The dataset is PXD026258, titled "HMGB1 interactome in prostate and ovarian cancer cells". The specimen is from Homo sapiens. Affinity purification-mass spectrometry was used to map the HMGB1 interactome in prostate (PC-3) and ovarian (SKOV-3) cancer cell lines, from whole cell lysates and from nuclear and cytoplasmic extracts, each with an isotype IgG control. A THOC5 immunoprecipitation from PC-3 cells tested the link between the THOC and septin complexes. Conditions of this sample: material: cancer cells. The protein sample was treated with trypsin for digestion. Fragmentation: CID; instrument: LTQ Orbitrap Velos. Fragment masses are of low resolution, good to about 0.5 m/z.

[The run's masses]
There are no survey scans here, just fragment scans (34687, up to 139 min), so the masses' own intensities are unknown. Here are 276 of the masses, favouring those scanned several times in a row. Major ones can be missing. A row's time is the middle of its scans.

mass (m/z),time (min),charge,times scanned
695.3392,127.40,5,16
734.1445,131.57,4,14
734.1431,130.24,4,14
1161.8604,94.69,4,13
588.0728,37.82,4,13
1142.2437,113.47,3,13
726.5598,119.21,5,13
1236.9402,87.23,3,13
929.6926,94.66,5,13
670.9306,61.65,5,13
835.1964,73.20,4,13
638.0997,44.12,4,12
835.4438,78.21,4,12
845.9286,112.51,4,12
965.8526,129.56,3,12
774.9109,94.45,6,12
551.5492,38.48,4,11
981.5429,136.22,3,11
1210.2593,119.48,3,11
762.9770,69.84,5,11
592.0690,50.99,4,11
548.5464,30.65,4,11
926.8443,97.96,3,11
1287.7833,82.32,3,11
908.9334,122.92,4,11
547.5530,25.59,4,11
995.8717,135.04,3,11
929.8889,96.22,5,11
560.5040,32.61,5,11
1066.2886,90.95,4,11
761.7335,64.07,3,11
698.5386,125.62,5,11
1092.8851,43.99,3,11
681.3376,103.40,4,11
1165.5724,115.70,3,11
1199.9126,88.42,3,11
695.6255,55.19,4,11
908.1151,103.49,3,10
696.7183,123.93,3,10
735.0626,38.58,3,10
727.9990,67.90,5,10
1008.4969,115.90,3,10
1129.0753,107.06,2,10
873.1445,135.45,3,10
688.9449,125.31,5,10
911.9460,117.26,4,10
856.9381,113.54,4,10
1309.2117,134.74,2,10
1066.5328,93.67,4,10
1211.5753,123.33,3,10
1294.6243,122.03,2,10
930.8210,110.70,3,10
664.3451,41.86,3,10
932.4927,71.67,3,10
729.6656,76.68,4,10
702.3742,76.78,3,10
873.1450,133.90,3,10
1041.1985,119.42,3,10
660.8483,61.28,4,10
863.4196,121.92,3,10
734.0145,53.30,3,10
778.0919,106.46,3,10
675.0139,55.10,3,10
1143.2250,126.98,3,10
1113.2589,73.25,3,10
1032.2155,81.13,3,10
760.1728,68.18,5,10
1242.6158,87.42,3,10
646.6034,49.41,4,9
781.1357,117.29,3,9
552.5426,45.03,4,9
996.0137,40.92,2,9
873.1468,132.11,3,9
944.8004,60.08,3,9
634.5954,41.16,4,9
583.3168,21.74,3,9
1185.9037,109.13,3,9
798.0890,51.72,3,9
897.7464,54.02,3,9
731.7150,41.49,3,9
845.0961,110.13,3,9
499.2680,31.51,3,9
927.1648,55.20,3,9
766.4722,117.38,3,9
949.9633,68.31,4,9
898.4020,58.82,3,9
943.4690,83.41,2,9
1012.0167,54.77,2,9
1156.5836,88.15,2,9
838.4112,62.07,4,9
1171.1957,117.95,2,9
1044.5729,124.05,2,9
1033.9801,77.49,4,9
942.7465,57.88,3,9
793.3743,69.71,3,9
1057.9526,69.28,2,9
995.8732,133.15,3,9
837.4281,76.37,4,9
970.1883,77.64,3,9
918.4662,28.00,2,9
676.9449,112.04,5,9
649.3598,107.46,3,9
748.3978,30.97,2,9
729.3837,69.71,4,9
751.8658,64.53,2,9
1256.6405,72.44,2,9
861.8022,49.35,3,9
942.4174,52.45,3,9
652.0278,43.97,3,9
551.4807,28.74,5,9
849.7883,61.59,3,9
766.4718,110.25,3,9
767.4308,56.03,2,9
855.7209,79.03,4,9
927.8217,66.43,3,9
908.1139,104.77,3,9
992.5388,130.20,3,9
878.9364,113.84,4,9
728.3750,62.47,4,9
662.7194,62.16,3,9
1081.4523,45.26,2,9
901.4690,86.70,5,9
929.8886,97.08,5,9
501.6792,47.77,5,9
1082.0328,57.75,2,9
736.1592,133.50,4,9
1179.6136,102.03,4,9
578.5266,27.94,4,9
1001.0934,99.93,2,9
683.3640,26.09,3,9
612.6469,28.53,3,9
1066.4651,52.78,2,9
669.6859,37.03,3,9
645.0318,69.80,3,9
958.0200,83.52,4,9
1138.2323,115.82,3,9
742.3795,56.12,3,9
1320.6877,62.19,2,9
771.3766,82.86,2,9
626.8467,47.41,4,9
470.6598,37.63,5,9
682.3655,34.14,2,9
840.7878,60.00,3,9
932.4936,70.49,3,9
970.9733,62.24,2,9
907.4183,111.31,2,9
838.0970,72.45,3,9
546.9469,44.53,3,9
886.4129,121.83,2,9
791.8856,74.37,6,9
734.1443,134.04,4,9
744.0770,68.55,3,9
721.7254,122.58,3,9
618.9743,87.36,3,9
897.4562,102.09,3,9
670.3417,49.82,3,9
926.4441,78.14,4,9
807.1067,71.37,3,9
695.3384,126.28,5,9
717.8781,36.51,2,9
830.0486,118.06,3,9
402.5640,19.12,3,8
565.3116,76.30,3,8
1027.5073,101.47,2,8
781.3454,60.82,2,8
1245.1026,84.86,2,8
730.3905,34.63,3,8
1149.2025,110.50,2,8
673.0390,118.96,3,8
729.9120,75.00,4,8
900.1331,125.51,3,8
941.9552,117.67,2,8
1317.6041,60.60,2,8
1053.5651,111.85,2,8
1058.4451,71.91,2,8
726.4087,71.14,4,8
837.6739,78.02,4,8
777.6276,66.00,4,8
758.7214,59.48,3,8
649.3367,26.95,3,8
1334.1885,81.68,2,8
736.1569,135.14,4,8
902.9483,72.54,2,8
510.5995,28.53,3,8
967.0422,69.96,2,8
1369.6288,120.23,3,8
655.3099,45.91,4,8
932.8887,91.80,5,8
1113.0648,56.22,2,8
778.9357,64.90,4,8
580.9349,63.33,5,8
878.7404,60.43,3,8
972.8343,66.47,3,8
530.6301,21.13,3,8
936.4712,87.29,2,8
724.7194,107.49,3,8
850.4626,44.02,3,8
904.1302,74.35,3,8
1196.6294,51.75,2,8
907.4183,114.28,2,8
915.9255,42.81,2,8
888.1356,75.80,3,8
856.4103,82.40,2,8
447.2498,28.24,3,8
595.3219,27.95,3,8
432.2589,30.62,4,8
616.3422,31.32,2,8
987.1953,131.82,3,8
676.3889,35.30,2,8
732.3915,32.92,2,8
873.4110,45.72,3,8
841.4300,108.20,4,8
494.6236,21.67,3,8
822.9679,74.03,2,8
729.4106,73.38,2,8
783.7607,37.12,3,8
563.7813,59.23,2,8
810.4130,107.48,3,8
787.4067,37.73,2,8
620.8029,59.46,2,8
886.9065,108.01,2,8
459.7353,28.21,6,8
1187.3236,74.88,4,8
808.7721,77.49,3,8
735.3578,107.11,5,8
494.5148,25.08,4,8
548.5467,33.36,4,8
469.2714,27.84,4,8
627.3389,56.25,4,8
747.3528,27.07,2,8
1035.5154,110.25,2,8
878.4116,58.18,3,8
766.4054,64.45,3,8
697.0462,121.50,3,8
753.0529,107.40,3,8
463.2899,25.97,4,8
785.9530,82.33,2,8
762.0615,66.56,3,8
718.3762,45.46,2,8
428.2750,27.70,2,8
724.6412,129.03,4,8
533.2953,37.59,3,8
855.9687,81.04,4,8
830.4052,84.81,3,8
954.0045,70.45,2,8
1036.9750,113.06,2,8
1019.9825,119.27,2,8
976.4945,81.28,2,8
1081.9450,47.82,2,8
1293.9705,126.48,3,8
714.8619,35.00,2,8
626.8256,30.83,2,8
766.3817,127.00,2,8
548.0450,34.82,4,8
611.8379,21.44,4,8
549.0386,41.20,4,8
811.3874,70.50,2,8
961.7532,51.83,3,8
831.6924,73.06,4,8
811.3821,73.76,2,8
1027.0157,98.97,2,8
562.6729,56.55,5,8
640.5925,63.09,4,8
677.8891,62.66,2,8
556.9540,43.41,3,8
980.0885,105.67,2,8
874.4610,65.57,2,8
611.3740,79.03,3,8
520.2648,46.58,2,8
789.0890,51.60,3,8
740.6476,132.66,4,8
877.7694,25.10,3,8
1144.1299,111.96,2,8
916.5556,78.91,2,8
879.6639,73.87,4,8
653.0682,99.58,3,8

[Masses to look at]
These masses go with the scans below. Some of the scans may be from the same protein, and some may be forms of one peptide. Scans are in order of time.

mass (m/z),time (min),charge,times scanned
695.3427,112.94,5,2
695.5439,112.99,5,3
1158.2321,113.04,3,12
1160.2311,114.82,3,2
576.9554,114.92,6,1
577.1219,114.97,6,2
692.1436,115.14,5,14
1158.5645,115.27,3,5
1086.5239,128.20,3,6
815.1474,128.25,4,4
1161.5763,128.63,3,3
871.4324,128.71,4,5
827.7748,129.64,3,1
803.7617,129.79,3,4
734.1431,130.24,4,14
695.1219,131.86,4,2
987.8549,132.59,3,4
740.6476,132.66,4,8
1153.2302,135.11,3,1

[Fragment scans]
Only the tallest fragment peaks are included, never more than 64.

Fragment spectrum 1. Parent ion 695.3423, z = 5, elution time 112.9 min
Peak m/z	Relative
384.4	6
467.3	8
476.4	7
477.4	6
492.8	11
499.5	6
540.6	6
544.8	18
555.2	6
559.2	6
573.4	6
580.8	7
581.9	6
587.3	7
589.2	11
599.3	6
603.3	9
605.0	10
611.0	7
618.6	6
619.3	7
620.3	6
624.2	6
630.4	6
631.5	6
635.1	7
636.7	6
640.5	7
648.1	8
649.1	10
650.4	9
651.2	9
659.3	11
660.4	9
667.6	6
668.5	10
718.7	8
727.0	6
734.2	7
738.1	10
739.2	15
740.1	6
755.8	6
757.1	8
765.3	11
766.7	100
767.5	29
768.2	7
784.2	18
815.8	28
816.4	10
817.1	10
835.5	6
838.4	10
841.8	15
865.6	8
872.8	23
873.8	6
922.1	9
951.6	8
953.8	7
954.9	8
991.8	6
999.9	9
Leading candidate: FQSSAVM[+15.9949]ALQEASEAYLVGLFEDTNLCAIHAK, probable
Peaks accounted for: {"y13++": 738.1, "y14++ +G": 766.7, "y16++ +LV": 872.8, "b8": 838.4, "b9 +L": 951.6, "b16++": 865.6, "b17++ +L": 922.1, "b19++ +VG": 999.9, "b6-NH3": 603.3}

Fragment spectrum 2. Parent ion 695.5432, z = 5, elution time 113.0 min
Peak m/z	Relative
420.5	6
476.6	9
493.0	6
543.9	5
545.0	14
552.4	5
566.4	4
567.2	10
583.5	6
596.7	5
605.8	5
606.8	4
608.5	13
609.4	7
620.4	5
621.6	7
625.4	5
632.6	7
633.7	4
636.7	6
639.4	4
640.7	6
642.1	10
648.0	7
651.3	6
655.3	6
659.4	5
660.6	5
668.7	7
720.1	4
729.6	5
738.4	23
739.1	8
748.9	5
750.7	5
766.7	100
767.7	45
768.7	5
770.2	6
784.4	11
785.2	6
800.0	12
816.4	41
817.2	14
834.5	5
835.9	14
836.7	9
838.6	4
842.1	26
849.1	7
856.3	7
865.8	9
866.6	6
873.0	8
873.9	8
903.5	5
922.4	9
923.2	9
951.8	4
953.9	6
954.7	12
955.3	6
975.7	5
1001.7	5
Leading candidate: no confident match

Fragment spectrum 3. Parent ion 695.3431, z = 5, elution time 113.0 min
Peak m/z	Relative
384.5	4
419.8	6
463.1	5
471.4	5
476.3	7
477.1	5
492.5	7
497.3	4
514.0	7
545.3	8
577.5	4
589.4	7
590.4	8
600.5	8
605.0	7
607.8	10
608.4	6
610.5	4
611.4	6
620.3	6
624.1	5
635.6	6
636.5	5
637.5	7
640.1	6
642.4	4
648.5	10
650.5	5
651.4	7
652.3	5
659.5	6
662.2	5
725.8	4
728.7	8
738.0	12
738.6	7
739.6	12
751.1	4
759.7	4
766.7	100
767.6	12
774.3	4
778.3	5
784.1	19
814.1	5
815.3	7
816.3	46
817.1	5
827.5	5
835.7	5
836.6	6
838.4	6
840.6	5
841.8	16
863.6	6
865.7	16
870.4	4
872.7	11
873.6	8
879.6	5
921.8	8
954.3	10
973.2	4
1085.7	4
The same precursor as scan 1 and at about the same time. Shared peaks include scan 1's b8, b16++, b17++, y13++, y14++ and y16++.
Leading candidate: FQSSAVM[+15.9949]ALQEASEAYLVGLFEDTNLCAIHAK, probable
Peaks accounted for: {"y6": 642.4, "y10": 1085.7, "y11++ +E": 607.8, "y13++ +LF": 738.0, "y14++ +G": 766.7, "y15++ +V": 816.3, "y16++ +L": 872.7, "y17++ +Y": 954.3, "y23+++": 841.8, "b6": 620.3, "b8 +M[+15.9949]A": 838.4, "b15++": 784.1, "b16++ +Y": 865.7, "b17++ +L": 921.8}

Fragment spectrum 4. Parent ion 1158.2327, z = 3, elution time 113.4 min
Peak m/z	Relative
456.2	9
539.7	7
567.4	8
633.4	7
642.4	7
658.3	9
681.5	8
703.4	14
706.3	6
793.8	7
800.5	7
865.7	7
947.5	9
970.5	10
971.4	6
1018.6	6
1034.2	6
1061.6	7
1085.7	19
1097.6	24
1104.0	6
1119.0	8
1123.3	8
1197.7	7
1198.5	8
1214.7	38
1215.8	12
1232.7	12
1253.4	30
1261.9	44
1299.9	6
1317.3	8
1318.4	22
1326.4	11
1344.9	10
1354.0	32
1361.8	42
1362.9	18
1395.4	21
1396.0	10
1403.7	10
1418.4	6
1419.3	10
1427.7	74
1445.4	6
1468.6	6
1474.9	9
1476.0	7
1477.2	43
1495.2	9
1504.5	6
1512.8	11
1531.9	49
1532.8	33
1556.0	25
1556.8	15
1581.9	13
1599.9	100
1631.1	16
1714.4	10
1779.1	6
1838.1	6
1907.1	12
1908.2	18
Same neutral mass as scan 3, in a different charge state and at about the same time. Recurring here: that scan's b16++, y6 and y10.
Leading candidate: FQSSAVM[+15.9949]ALQEASEAYLVGLFEDTNLCAIHAK, probable
Peaks accounted for: {"y6": 642.4, "y10": 1085.7, "y11 +E": 1214.7, "y12 +F": 1361.8, "y12++": 681.5, "y13 +L": 1474.9, "y14 +G": 1531.9, "y15 +V": 1631.1, "y17 +YL": 1907.1, "y19+++ +EA": 703.4, "y20++ +S": 1097.6, "y23++ +QEA": 1261.9, "y24++ +L": 1318.4, "y25++ +A": 1354.0, "y27++ +VM[+15.9949]": 1477.2, "y29++ +SA": 1556.0, "b16++": 865.7, "y26-H2O++": 1418.4, "b10-H2O": 1061.6, "y25-H2O++ or y12-NH3": 1344.9, "y11 isotope": 1215.8, "y12 isotope": 1362.9, "y13 isotope": 1476.0, "y14 isotope": 1532.8}

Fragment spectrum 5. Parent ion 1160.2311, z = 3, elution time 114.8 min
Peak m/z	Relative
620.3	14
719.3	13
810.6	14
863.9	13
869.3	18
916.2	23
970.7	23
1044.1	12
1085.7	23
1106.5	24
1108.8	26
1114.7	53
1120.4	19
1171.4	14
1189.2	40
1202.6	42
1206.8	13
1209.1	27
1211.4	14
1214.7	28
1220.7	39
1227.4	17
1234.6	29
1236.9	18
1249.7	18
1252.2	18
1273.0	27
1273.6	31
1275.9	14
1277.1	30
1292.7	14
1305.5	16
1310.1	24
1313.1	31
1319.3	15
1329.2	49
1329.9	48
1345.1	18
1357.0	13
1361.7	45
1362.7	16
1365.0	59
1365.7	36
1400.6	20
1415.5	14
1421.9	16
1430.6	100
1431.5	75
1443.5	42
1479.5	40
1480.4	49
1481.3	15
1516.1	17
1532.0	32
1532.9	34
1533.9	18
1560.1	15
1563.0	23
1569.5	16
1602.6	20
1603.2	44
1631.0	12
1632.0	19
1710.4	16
Leading candidate: FQSSAVMALQEASEAYLVGLFEDTNLCAIHAK and a sodium ion in place of a proton (+21.982 Da), position not fixed by the fragments, uncertain
Peaks accounted for: {"y8": 869.3, "y9 +T": 970.7, "y10 +D": 1085.7, "y12 +FE": 1361.7, "y14 +GL": 1532.0, "y15 +V": 1631.0, "y23++": 1273.0, "y24++ +L": 1329.2, "y25++ +A": 1365.0, "y26++ +M": 1430.6, "y30++": 1602.6, "b6": 620.3, "b29++": 1563.0, "b17-H2O++": 916.2, "y11 or b11": 1214.7, "y12 isotope": 1362.7, "y14 isotope": 1532.9}

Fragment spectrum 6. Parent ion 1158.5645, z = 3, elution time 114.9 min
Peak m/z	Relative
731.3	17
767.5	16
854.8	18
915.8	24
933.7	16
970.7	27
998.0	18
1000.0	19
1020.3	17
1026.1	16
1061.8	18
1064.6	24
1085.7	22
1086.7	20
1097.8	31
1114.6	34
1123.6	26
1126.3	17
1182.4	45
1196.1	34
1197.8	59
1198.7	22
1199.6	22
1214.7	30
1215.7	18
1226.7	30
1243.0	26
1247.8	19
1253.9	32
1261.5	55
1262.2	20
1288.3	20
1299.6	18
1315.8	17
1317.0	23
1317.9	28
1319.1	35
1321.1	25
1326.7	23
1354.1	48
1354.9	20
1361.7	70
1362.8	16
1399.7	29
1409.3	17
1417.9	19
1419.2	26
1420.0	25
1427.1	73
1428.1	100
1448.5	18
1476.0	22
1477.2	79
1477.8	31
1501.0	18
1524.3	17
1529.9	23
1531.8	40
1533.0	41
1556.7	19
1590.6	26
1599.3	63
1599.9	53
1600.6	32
Leading candidate: FQSSAVM[+15.9949]ALQEASEAYLVGLFEDTNLCAIHAK with an M+1 precursor, favoured
Peaks accounted for: {"y9": 970.7, "y10 +D": 1085.7, "y11 +E": 1214.7, "y12 +F": 1361.7, "y14 +GL": 1531.8, "y20++": 1097.8, "y22++ +EA": 1197.8, "y23++ +Q": 1261.5, "y25++ +AL": 1354.1, "y26++ +M[+15.9949]": 1427.1, "y27++ +V": 1477.2, "y30++ +SSA": 1599.3, "b7": 767.5, "b19++": 1000.0, "b14-H2O": 1477.8, "y11 isotope": 1215.7, "y12 isotope": 1362.8, "y14 isotope": 1533.0}

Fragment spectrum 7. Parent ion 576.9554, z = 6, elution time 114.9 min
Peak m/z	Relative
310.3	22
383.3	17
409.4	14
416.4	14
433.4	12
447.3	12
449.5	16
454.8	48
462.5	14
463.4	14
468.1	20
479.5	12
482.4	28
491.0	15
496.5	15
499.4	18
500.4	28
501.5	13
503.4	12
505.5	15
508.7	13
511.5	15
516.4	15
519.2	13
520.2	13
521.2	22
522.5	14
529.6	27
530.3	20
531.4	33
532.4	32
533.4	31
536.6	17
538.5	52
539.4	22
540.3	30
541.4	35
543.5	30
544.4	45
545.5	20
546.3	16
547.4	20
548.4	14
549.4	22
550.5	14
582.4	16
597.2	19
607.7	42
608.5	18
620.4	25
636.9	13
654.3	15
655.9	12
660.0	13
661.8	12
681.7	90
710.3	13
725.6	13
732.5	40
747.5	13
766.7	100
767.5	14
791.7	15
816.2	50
Leading candidate: FQSSAVMALQEASEAYLVGLFEDTNLCAIHAK, favoured
Peaks accounted for: {"y12++": 681.7, "y15++ +VGL": 816.2, "y20+++": 732.5, "b5": 521.2, "b6 +V": 620.4}

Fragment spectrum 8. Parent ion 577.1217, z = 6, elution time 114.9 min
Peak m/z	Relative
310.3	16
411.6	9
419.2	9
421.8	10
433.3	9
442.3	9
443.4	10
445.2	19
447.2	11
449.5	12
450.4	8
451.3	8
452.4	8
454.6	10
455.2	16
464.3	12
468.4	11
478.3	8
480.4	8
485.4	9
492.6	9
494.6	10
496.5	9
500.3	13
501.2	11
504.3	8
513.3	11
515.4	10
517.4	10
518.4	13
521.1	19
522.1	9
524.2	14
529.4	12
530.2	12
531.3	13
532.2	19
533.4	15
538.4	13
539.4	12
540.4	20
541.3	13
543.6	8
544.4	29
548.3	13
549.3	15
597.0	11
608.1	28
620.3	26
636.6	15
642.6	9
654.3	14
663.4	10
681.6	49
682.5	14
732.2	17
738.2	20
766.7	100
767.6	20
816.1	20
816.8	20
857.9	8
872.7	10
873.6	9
Leading candidate: FQSSAVMALQEASEAYLVGLFEDTNLCAIHAK with an M+1 precursor, probable
Peaks accounted for: {"y12++": 681.6, "y14++ +GL": 766.7, "y16++ +LV": 872.7, "b5": 521.1, "b6 +V": 620.3, "y4-NH3": 451.3, "b5-NH3": 504.3, "y4 or b9++": 468.4}

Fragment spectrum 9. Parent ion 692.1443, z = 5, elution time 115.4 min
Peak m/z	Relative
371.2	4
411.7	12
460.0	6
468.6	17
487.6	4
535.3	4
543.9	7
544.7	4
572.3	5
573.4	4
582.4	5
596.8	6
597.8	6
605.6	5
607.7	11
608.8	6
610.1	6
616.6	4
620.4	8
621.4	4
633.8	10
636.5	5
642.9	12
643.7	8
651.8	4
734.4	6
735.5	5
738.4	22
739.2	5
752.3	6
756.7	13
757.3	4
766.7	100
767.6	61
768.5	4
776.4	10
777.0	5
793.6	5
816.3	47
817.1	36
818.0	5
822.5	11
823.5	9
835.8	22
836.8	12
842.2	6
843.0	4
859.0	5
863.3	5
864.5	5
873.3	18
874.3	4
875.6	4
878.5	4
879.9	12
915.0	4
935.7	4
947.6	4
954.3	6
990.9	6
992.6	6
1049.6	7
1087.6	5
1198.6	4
Against scan 1, this peptide measures about 15.99 Da lighter. Shared peaks include scan 1's y14++. Shifted by that mass: that scan's b8 to 822.5, b9 to 935.7.
Leading candidate: FQSSAVMALQEASEAYLVGLFEDTNLCAIHAK, probable
Peaks accounted for: {"y14++": 766.7, "y15++ +V": 816.3, "y17++ +YL": 954.3, "b6": 620.4, "b8 +MA": 822.5, "b8++": 411.7, "b9 +L": 935.7, "b7-NH3": 734.4, "y4 or b9++": 468.6}

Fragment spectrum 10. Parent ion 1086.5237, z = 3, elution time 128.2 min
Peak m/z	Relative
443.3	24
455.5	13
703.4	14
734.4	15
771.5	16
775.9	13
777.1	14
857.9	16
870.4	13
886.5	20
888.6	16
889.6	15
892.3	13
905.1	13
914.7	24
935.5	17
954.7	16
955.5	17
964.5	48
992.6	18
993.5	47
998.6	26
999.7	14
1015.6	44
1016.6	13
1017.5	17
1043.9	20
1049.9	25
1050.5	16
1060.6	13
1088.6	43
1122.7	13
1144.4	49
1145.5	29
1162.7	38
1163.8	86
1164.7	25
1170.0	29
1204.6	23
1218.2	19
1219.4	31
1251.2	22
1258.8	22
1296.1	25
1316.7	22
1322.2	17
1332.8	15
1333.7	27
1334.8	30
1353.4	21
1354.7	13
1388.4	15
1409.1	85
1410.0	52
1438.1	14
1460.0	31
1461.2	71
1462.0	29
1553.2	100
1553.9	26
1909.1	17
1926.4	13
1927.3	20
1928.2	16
Leading candidate: FQSSAVMALQEASEAYLVGLFEDTNLCAIH, probable
Peaks accounted for: {"y4": 443.3, "y7 +TNL": 771.5, "y8 +D": 886.5, "y9 +E": 1015.6, "y10 +F": 1162.7, "y12 +GL": 1332.8, "b9": 935.5, "b15++": 775.9, "b16++ +Y": 857.9, "b27++": 1460.0, "y11-NH3": 1258.8, "b7-NH3": 734.4, "b13-NH3": 1333.7, "b17-H2O++": 905.1, "y17++ or b18-H2O++": 954.7, "y9 isotope": 1016.6}

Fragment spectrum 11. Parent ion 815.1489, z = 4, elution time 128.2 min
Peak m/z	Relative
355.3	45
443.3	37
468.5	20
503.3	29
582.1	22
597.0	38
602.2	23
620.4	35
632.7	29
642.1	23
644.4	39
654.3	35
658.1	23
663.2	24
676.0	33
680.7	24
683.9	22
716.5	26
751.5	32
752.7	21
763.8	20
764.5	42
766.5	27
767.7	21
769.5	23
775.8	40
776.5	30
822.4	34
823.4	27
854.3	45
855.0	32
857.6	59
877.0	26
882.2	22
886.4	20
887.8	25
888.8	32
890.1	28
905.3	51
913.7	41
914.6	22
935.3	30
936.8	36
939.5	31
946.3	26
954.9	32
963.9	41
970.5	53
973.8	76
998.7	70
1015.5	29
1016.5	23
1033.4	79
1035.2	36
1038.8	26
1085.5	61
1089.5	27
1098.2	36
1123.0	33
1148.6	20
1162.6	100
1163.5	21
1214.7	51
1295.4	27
The same neutral mass as scan 10, in a different charge state and at about the same time. Recurring here: scan 10's b9, b15++, b16++, y4, y8, y9 and y10.
Leading candidate: FQSSAVMALQEASEAYLVGLFEDTNLCAIH, probable
Peaks accounted for: {"y4": 443.3, "y8": 886.4, "y9 +E": 1015.5, "y10 +F": 1162.6, "y10++": 582.1, "y13++ +VGL": 716.5, "y15++ +YL": 854.3, "y16++ +A": 890.1, "y19++ +ASE": 1033.4, "y20++ +E": 1098.2, "b6": 620.4, "b7 +M": 751.5, "b8 +A": 822.4, "b9 +L": 935.3, "b9++": 468.5, "b15++": 775.8, "b16++ +Y": 857.6, "b18++ +LV": 963.9, "b5-H2O": 503.3, "b6-H2O": 602.2, "y9 isotope": 1016.5, "y10 isotope": 1163.5}

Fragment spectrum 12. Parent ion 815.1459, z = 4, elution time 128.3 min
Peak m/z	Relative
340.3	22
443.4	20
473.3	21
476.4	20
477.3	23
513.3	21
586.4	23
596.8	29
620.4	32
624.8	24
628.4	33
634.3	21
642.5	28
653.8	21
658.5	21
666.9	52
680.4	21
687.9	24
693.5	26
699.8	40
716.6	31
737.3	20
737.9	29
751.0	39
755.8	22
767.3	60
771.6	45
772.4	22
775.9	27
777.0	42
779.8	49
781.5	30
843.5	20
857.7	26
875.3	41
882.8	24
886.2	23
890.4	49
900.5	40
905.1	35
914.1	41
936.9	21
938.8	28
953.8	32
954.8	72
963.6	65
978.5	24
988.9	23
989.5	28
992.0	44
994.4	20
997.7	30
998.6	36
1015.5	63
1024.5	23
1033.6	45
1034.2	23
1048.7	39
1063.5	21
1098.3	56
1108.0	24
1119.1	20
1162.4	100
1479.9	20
The same neutral mass as scan 10, at another charge and at about the same time. Shared peaks include that scan's b15++, b16++, y4, y7 and y9.
Leading candidate: FQSSAVMALQEASEAYLVGLFEDTNLCAIH, probable
Peaks accounted for: {"y3 +AIH": 340.3, "y4 +C": 443.4, "y7 +TNL": 771.6, "y9 +ED": 1015.5, "y12++ +GLF": 666.9, "y13++ +V": 716.6, "y16++ +AYL": 890.4, "y17++ +E": 954.8, "y19++ +AS": 1033.6, "y20++ +E": 1098.3, "b6": 620.4, "b10": 1063.5, "b14": 1479.9, "b15++ +A": 775.9, "b16++ +Y": 857.7, "b17++ +L": 914.1, "b18++ +V": 963.6, "b19++ +G": 992.0, "b20++ +L": 1048.7, "y19-H2O++": 1024.5, "b17-H2O++": 905.1, "y21++ or y10": 1162.4, "y7 isotope": 772.4}

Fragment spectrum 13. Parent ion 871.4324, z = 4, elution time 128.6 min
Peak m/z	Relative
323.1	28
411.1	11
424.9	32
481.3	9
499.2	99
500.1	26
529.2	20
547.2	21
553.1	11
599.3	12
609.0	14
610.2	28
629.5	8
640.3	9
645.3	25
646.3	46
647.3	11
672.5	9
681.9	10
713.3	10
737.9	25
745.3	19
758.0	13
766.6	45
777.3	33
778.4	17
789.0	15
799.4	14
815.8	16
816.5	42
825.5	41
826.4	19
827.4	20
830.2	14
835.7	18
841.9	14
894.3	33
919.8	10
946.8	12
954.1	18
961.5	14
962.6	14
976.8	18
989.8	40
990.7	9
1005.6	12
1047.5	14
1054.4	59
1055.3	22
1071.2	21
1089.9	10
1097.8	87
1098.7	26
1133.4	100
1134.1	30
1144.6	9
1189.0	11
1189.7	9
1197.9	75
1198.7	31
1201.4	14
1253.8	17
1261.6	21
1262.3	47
Leading candidate: [+26.0157]-FQSSAVMALQEASEAYLVGLFEDTNLCAIHAK, outside chance
Peaks accounted for: {"y13++": 737.9, "y14++ +G": 766.6, "y17++ +YLV": 954.1, "y18++ +A": 989.8, "y19++ +E": 1054.4, "y20++ +S": 1097.8, "y21++ +A": 1133.4, "y22++ +E": 1197.9, "y26+++": 946.8, "b5": 547.2, "b6 +V": 646.3, "b7 +M": 777.3, "b8++ +A": 424.9, "b9 +L": 961.5, "b18++": 976.8, "b5-H2O": 529.2, "y23++ or a12": 1261.6, "b6 isotope": 647.3, "b7 isotope": 778.4}

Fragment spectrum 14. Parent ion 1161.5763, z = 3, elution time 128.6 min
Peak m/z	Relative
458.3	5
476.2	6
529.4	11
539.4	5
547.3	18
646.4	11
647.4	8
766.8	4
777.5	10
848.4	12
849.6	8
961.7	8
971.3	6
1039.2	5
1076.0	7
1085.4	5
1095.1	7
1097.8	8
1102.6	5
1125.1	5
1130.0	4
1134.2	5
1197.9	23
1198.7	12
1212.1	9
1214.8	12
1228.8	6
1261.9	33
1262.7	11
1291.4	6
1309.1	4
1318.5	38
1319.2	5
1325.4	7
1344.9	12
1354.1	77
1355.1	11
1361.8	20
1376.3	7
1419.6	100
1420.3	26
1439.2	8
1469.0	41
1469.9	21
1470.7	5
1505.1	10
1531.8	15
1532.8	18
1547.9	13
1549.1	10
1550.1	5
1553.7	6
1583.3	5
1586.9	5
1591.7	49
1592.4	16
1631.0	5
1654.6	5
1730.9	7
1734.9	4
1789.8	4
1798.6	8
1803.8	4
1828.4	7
Leading candidate: [+26.0157]-FQSSAVMALQEASEAYLVGLFEDTNLCAIHAK, outside chance
Peaks accounted for: {"y5": 539.4, "y11": 1214.8, "y12 +F": 1361.8, "y14 +GL": 1531.8, "y15 +V": 1631.0, "y20++": 1097.8, "y22++ +EA": 1197.9, "y23++ +Q": 1261.9, "y24++ +L": 1318.5, "y25++ +A": 1354.1, "y26++ +M": 1419.6, "y27++ +V": 1469.0, "y29++ +SA": 1547.9, "y30++ +S": 1591.7, "b4": 476.2, "b5 +A": 547.3, "b6 +V": 646.4, "b7 +M": 777.5, "b8 +A": 848.4, "b9 +L": 961.7, "y25-H2O++": 1344.9, "b4-H2O": 458.3, "b5-H2O": 529.4, "b8 isotope": 849.6}

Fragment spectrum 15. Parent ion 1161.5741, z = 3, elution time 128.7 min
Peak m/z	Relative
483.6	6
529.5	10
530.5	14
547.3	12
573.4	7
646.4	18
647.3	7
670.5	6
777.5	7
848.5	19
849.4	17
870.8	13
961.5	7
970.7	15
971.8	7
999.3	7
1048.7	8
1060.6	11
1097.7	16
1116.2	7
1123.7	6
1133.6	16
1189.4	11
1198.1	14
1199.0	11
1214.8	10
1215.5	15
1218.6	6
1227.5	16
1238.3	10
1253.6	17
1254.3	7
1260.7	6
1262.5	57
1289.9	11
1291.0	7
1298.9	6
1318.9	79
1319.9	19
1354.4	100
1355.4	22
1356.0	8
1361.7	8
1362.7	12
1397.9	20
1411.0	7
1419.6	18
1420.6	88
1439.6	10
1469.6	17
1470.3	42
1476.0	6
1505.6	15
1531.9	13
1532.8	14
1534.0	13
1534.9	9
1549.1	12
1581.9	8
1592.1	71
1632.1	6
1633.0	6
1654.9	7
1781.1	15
Leading candidate: [+26.0157]-FQSSAVMALQEASEAYLVGLFEDTNLCAIHAK, uncertain
Peaks accounted for: {"y9": 970.7, "y11 +ED": 1214.8, "y12 +F": 1361.7, "y14 +GL": 1531.9, "y20++": 1097.7, "y21++ +A": 1133.6, "y26++": 1419.6, "b5": 547.3, "b6 +V": 646.4, "b7 +M": 777.5, "b8 +A": 848.5, "b9 +L": 961.5, "b11 +QE": 1218.6, "b14 +ASE": 1505.6, "b16++ +AY": 870.8, "b24-H2O++": 1298.9, "b6 isotope": 647.3, "y9 isotope": 971.8, "y14 isotope": 1532.8}

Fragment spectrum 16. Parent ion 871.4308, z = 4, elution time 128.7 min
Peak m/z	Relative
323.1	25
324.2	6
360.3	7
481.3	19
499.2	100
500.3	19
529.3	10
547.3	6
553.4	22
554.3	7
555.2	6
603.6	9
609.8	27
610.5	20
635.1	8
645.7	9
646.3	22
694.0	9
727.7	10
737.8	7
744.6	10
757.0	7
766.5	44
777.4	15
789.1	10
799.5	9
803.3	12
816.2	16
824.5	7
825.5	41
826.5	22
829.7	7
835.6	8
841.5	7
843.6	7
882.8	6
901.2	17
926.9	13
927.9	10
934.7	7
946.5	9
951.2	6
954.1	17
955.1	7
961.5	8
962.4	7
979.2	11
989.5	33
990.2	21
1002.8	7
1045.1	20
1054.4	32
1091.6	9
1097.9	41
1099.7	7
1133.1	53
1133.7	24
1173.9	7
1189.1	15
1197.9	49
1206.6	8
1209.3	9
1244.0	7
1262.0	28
Leading candidate: [+26.0157]-FQSSAVMALQEASEAYLVGLFEDTNLCAIHAK, outside chance
Peaks accounted for: {"y13++": 737.8, "y14++ +G": 766.5, "y15++ +V": 816.2, "y17++ +YL": 954.1, "y18++ +A": 989.5, "y19++ +E": 1054.4, "y20++ +S": 1097.9, "y21++ +A": 1133.1, "y22++ +E": 1197.9, "y23++ +Q": 1262.0, "y23+++": 841.5, "b5": 547.3, "b6 +V": 646.3, "b7 +M": 777.4, "b9 +AL": 961.5, "b15++": 789.1, "b17++ +YL": 926.9, "y19-H2O++": 1045.1, "b5-H2O": 529.3}

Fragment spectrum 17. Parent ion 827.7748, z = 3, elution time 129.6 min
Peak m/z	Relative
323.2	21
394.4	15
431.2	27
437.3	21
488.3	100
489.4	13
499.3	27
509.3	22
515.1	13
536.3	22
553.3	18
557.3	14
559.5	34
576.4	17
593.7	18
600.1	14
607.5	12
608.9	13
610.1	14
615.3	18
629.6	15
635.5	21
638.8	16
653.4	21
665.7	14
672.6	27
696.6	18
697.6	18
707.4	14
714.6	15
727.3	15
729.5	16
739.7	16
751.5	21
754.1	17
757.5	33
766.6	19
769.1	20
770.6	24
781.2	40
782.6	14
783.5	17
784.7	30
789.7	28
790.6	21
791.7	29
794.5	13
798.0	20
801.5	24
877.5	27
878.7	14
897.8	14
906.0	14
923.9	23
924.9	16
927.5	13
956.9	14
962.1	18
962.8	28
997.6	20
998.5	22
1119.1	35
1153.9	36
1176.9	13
Leading candidate: VYMAAVLEYLTAEILELAGNAAR, probable
Peaks accounted for: {"y4": 431.2, "y5 +G": 488.3, "y6 +A": 559.5, "y7 +L": 672.6, "y8 +E": 801.5, "b3 +VYM": 394.4, "b5 +AA": 536.3, "b6 +V": 635.5, "b8 +LE": 877.5, "b14++": 784.7, "b17++ +LEL": 962.1, "b18++ +A": 997.6, "b21++ +GNA": 1119.1, "y8-H2O": 783.5, "b10 or b22++": 1153.9, "y5 isotope": 489.4, "b8 isotope": 878.7}

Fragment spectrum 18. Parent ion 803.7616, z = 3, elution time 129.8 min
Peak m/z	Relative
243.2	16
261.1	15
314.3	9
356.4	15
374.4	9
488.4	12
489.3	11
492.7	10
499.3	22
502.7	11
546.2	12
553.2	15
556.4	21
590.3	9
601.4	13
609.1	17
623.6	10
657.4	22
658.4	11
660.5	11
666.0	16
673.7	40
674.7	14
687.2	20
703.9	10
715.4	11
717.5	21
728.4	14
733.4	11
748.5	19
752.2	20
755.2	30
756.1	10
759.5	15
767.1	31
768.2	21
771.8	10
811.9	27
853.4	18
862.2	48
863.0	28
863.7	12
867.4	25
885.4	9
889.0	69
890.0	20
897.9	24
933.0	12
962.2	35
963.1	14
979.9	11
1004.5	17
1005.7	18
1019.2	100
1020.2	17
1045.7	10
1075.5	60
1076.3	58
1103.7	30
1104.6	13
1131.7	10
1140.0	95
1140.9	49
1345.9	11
Leading candidate: VGAGAPVYM[Oxidation]AAVLEYLTAEILEL, probable
Peaks accounted for: {"y2 +EL": 261.1, "y6": 687.2, "b11": 1004.5, "b11++": 502.7, "b13++ +VL": 609.1, "b14++ +E": 673.7, "b15++ +Y": 755.2, "b19++": 962.2, "b21++ +IL": 1075.5, "b22++ +E": 1140.0, "b9 or b17++": 862.2}

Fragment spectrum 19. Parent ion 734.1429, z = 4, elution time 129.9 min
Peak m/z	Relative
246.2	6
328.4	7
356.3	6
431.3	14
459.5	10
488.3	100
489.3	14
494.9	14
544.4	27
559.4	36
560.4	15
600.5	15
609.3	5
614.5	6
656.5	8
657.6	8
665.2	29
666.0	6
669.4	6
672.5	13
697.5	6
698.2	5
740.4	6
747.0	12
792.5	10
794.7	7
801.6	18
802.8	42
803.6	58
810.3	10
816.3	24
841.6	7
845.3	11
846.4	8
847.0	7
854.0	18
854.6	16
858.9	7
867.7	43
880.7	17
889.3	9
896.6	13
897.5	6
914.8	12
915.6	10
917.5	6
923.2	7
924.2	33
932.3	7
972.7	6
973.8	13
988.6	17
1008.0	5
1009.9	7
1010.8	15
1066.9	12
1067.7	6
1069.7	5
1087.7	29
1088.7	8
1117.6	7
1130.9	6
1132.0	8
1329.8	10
Compared with scan 17, the neutral mass is about 452.24 Da heavier. The peaks in common include scan 17's y4, y5, y6, y7 and y8. Shifted by that mass, divided by the ion's charge: scan 17's b5 to 988.6 (b11 here), b6 to 1087.7 (b12 here), b8 to 1329.8 (b14 here), b14++ to 1010.8 (b20++ here).
Leading candidate: VGAGAPVYMAAVLEYLTAEILELAGNAAR, secure
Peaks accounted for: {"y2 +AR": 246.2, "y4 +NA": 431.3, "y5 +G": 488.3, "y6 +A": 559.4, "y7 +L": 672.5, "y8 +E": 801.6, "y12++": 614.5, "y16++": 867.7, "y17++ +L": 924.2, "y18++ +V": 973.8, "b5": 356.3, "b10": 917.5, "b10++": 459.5, "b11 +A": 988.6, "b11++": 494.9, "b12 +V": 1087.7, "b12++": 544.4, "b14 +LE": 1329.8, "b15++ +Y": 747.0, "b16++ +L": 803.6, "b17++ +T": 854.0, "b20++ +AEI": 1010.8, "b22++ +LE": 1132.0, "y9-H2O": 896.6, "b8-H2O": 697.5, "b12-H2O": 1069.7, "b14-H2O++": 656.5, "b17-H2O++": 845.3, "b18-H2O++": 880.7, "y13++ or b14++": 665.2, "y5 isotope": 489.3, "y6 isotope": 560.4, "y9-H2O isotope": 897.5, "b12 isotope": 1088.7}

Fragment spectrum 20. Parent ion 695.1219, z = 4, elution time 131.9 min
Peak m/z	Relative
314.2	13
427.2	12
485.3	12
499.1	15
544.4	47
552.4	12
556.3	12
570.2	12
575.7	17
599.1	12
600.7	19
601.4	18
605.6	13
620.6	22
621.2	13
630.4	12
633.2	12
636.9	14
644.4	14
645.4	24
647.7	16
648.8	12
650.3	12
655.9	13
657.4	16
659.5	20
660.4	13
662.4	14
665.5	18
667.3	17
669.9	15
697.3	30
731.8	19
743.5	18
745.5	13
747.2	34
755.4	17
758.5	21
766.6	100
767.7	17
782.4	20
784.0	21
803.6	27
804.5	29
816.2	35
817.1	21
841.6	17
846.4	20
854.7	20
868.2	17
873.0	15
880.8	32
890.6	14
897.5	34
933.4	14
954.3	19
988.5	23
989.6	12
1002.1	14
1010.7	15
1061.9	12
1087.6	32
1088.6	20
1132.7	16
Compared with scan 19, the neutral mass is about 156.08 Da lighter. Recurring here: that scan's b11, b12, b12++, b15++, b16++ and b20++. Moved by the same mass: scan 19's y8 to 645.4 (y7 here).
Leading candidate: VGAGAPVYMAAVLEYLTAEILELAGNAA, uncertain
Peaks accounted for: {"y7": 645.4, "y8 +L": 758.5, "b7": 552.4, "b9 +YM": 846.4, "b11 +AA": 988.5, "b12 +V": 1087.6, "b12++": 544.4, "b14++ +LE": 665.5, "b15++ +Y": 747.2, "b16++ +L": 803.6, "b19++ +TAE": 954.3, "b20++ +I": 1010.7, "y4-H2O": 314.2, "b8-H2O": 697.3, "b11 isotope": 989.6, "b12 isotope": 1088.6}

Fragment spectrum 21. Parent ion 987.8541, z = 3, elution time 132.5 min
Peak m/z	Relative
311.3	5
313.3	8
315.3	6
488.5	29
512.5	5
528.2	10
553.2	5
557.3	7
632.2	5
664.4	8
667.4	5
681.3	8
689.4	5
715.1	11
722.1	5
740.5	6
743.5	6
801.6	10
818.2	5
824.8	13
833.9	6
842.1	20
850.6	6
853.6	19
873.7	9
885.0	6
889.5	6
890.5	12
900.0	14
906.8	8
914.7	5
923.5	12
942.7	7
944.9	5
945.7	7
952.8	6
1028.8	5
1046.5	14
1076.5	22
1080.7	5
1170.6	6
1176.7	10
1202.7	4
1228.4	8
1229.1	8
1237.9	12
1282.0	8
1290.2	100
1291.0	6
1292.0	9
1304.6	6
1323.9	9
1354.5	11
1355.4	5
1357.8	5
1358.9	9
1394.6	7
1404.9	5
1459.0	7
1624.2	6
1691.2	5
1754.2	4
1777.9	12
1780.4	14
Leading candidate: [Formyl]-VGAGAPVYMAAVLEYLTAEILELAGNAAR, uncertain
Peaks accounted for: {"y5": 488.5, "y8 +ELA": 801.6, "y9 +L": 914.7, "y24++": 1290.2, "b4": 313.3, "b8": 743.5, "b10 +MA": 945.7, "b14": 1357.8, "b24++": 1237.9, "b27++ +GNA": 1358.9, "b28++ +A": 1394.6}

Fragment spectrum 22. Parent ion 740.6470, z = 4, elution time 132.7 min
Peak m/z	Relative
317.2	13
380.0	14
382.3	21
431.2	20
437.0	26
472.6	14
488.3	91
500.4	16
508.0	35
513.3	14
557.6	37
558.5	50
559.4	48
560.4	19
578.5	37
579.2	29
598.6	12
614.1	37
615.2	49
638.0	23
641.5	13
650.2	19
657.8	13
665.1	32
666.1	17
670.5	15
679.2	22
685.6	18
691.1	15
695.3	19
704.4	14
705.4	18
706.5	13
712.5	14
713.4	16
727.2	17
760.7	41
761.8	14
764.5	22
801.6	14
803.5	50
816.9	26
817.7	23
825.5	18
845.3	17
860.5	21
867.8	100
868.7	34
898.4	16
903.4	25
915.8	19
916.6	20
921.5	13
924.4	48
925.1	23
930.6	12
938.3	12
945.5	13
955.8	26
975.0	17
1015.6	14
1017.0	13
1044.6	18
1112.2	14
Leading candidate: [Delta:H(2)C(2)]-VGAGAPVYMAAVLEYLTAEILELAGNAAR, outside chance
Peaks accounted for: {"y3 +AAR": 317.2, "y4 +N": 431.2, "y5 +G": 488.3, "y8 +ELA": 801.6, "y13++": 665.1, "y16++ +EYL": 867.8, "y17++ +L": 924.4, "y20++ +AAV": 1044.6, "b5": 382.3, "b7 +PV": 578.5}

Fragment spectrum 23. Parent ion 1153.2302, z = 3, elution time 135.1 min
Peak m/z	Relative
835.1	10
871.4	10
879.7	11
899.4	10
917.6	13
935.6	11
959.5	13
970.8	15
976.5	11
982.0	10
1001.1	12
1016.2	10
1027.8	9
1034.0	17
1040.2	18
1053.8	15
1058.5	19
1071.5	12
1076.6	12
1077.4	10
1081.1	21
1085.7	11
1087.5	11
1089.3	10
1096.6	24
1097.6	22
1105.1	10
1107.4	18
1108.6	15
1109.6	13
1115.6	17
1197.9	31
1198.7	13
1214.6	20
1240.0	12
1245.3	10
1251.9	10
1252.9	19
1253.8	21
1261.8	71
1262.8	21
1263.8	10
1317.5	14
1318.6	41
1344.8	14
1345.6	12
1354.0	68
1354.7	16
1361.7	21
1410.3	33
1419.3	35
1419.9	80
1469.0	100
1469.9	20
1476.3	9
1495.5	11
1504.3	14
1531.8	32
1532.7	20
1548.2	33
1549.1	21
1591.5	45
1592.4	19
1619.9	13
Leading candidate: FQSSAVMALQ[+0.9840]EASEAYLVGLFEDTNLCAIHAK, uncertain or FQSSAVMALQEASEAYLVGLFEDTNLCAIHAK with an M+1 precursor, outside chance
Fragments explained for the leading candidate: {"y10": 1085.7, "y11 +E": 1214.6, "y12 +F": 1361.7, "y14 +GL": 1531.8, "y22++": 1197.9, "y23++ +Q[+0.9840]": 1261.8, "y24++ +L": 1318.6, "y25++ +A": 1354.0, "y26++ +M": 1419.9, "y27++ +V": 1469.0, "y29++ +SA": 1548.2, "y30++ +S": 1591.5, "b9": 935.6, "y14 isotope": 1532.7}

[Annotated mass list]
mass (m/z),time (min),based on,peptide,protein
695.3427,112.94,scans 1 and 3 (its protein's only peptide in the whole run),FQSSAVM[+15.9949]ALQEASEAYLVGLFEDTNLCAIHAK,H3C15 (rests on one peptide)
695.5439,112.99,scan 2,unlabelled,-
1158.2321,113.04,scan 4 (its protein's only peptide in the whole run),FQSSAVM[+15.9949]ALQEASEAYLVGLFEDTNLCAIHAK,H3C15 (rests on one peptide)
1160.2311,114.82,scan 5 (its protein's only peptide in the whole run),"FQSSAVMALQEASEAYLVGLFEDTNLCAIHAK, carrying a sodium ion in place of a proton (+21.982 Da) at an undetermined site (only a guess)","H3C15, if the peptide is right (rests on one peptide)"
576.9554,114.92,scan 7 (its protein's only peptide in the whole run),FQSSAVMALQEASEAYLVGLFEDTNLCAIHAK (uncertain),"H3C15, if the peptide is right (rests on one peptide)"
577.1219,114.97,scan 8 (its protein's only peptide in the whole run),FQSSAVMALQEASEAYLVGLFEDTNLCAIHAK with an M+1 precursor,H3C15 (rests on one peptide)
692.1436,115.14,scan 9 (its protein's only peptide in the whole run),FQSSAVMALQEASEAYLVGLFEDTNLCAIHAK,H3C15 (rests on one peptide)
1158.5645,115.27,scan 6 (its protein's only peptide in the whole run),FQSSAVM[+15.9949]ALQEASEAYLVGLFEDTNLCAIHAK with an M+1 precursor (uncertain),"H3C15, if the peptide is right (rests on one peptide)"
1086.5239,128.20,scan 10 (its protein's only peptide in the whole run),FQSSAVMALQEASEAYLVGLFEDTNLCAIH,H3C15 (rests on one peptide)
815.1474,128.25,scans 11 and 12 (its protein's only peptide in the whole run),FQSSAVMALQEASEAYLVGLFEDTNLCAIH,H3C15 (rests on one peptide)
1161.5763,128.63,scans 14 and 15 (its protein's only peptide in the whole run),[+26.0157]-FQSSAVMALQEASEAYLVGLFEDTNLCAIHAK (only a guess),"H3C15, if the peptide is right (rests on one peptide)"
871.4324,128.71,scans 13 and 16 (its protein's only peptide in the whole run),[+26.0157]-FQSSAVMALQEASEAYLVGLFEDTNLCAIHAK (only a guess),"H3C15, if the peptide is right (rests on one peptide)"
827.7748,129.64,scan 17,VYMAAVLEYLTAEILELAGNAAR,H2AC18 (or a close relative)
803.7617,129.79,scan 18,VGAGAPVYM[Oxidation]AAVLEYLTAEILEL,H2AC18 (or a close relative)
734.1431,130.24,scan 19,VGAGAPVYMAAVLEYLTAEILELAGNAAR,H2AC18 (or a close relative)
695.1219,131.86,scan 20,VGAGAPVYMAAVLEYLTAEILELAGNAA (uncertain),"H2AC18 (or a close relative), if the peptide is right"
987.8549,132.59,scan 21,[Formyl]-VGAGAPVYMAAVLEYLTAEILELAGNAAR (only a guess),"H2AC18 (or a close relative), if the peptide is right"
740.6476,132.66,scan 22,[Delta:H(2)C(2)]-VGAGAPVYMAAVLEYLTAEILELAGNAAR (only a guess),"H2AC18 (or a close relative), if the peptide is right"
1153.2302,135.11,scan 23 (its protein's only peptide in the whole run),FQSSAVMALQ[+0.9840]EASEAYLVGLFEDTNLCAIHAK (only a guess),"H3C15, if the peptide is right (rests on one peptide)"

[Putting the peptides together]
- Scans 1, 3, 4, 8, 9, 10, 11 and 12: 2 peptides of Histone H3.2 (H3C15, Q71DI3). These scans cover residues 85-116 of its 136 residues. Scans 5, 6, 7, 13, 14, 15, 16 and 23 may belong here too.
- Scans 17, 18 and 19: 3 peptides of Histone H2A type 2-A (H2AC18, Q6FI13). These scans cover residues 44-72 of its 130 residues. Each could also come from a close relative. Scans 20, 21 and 22 may belong here too.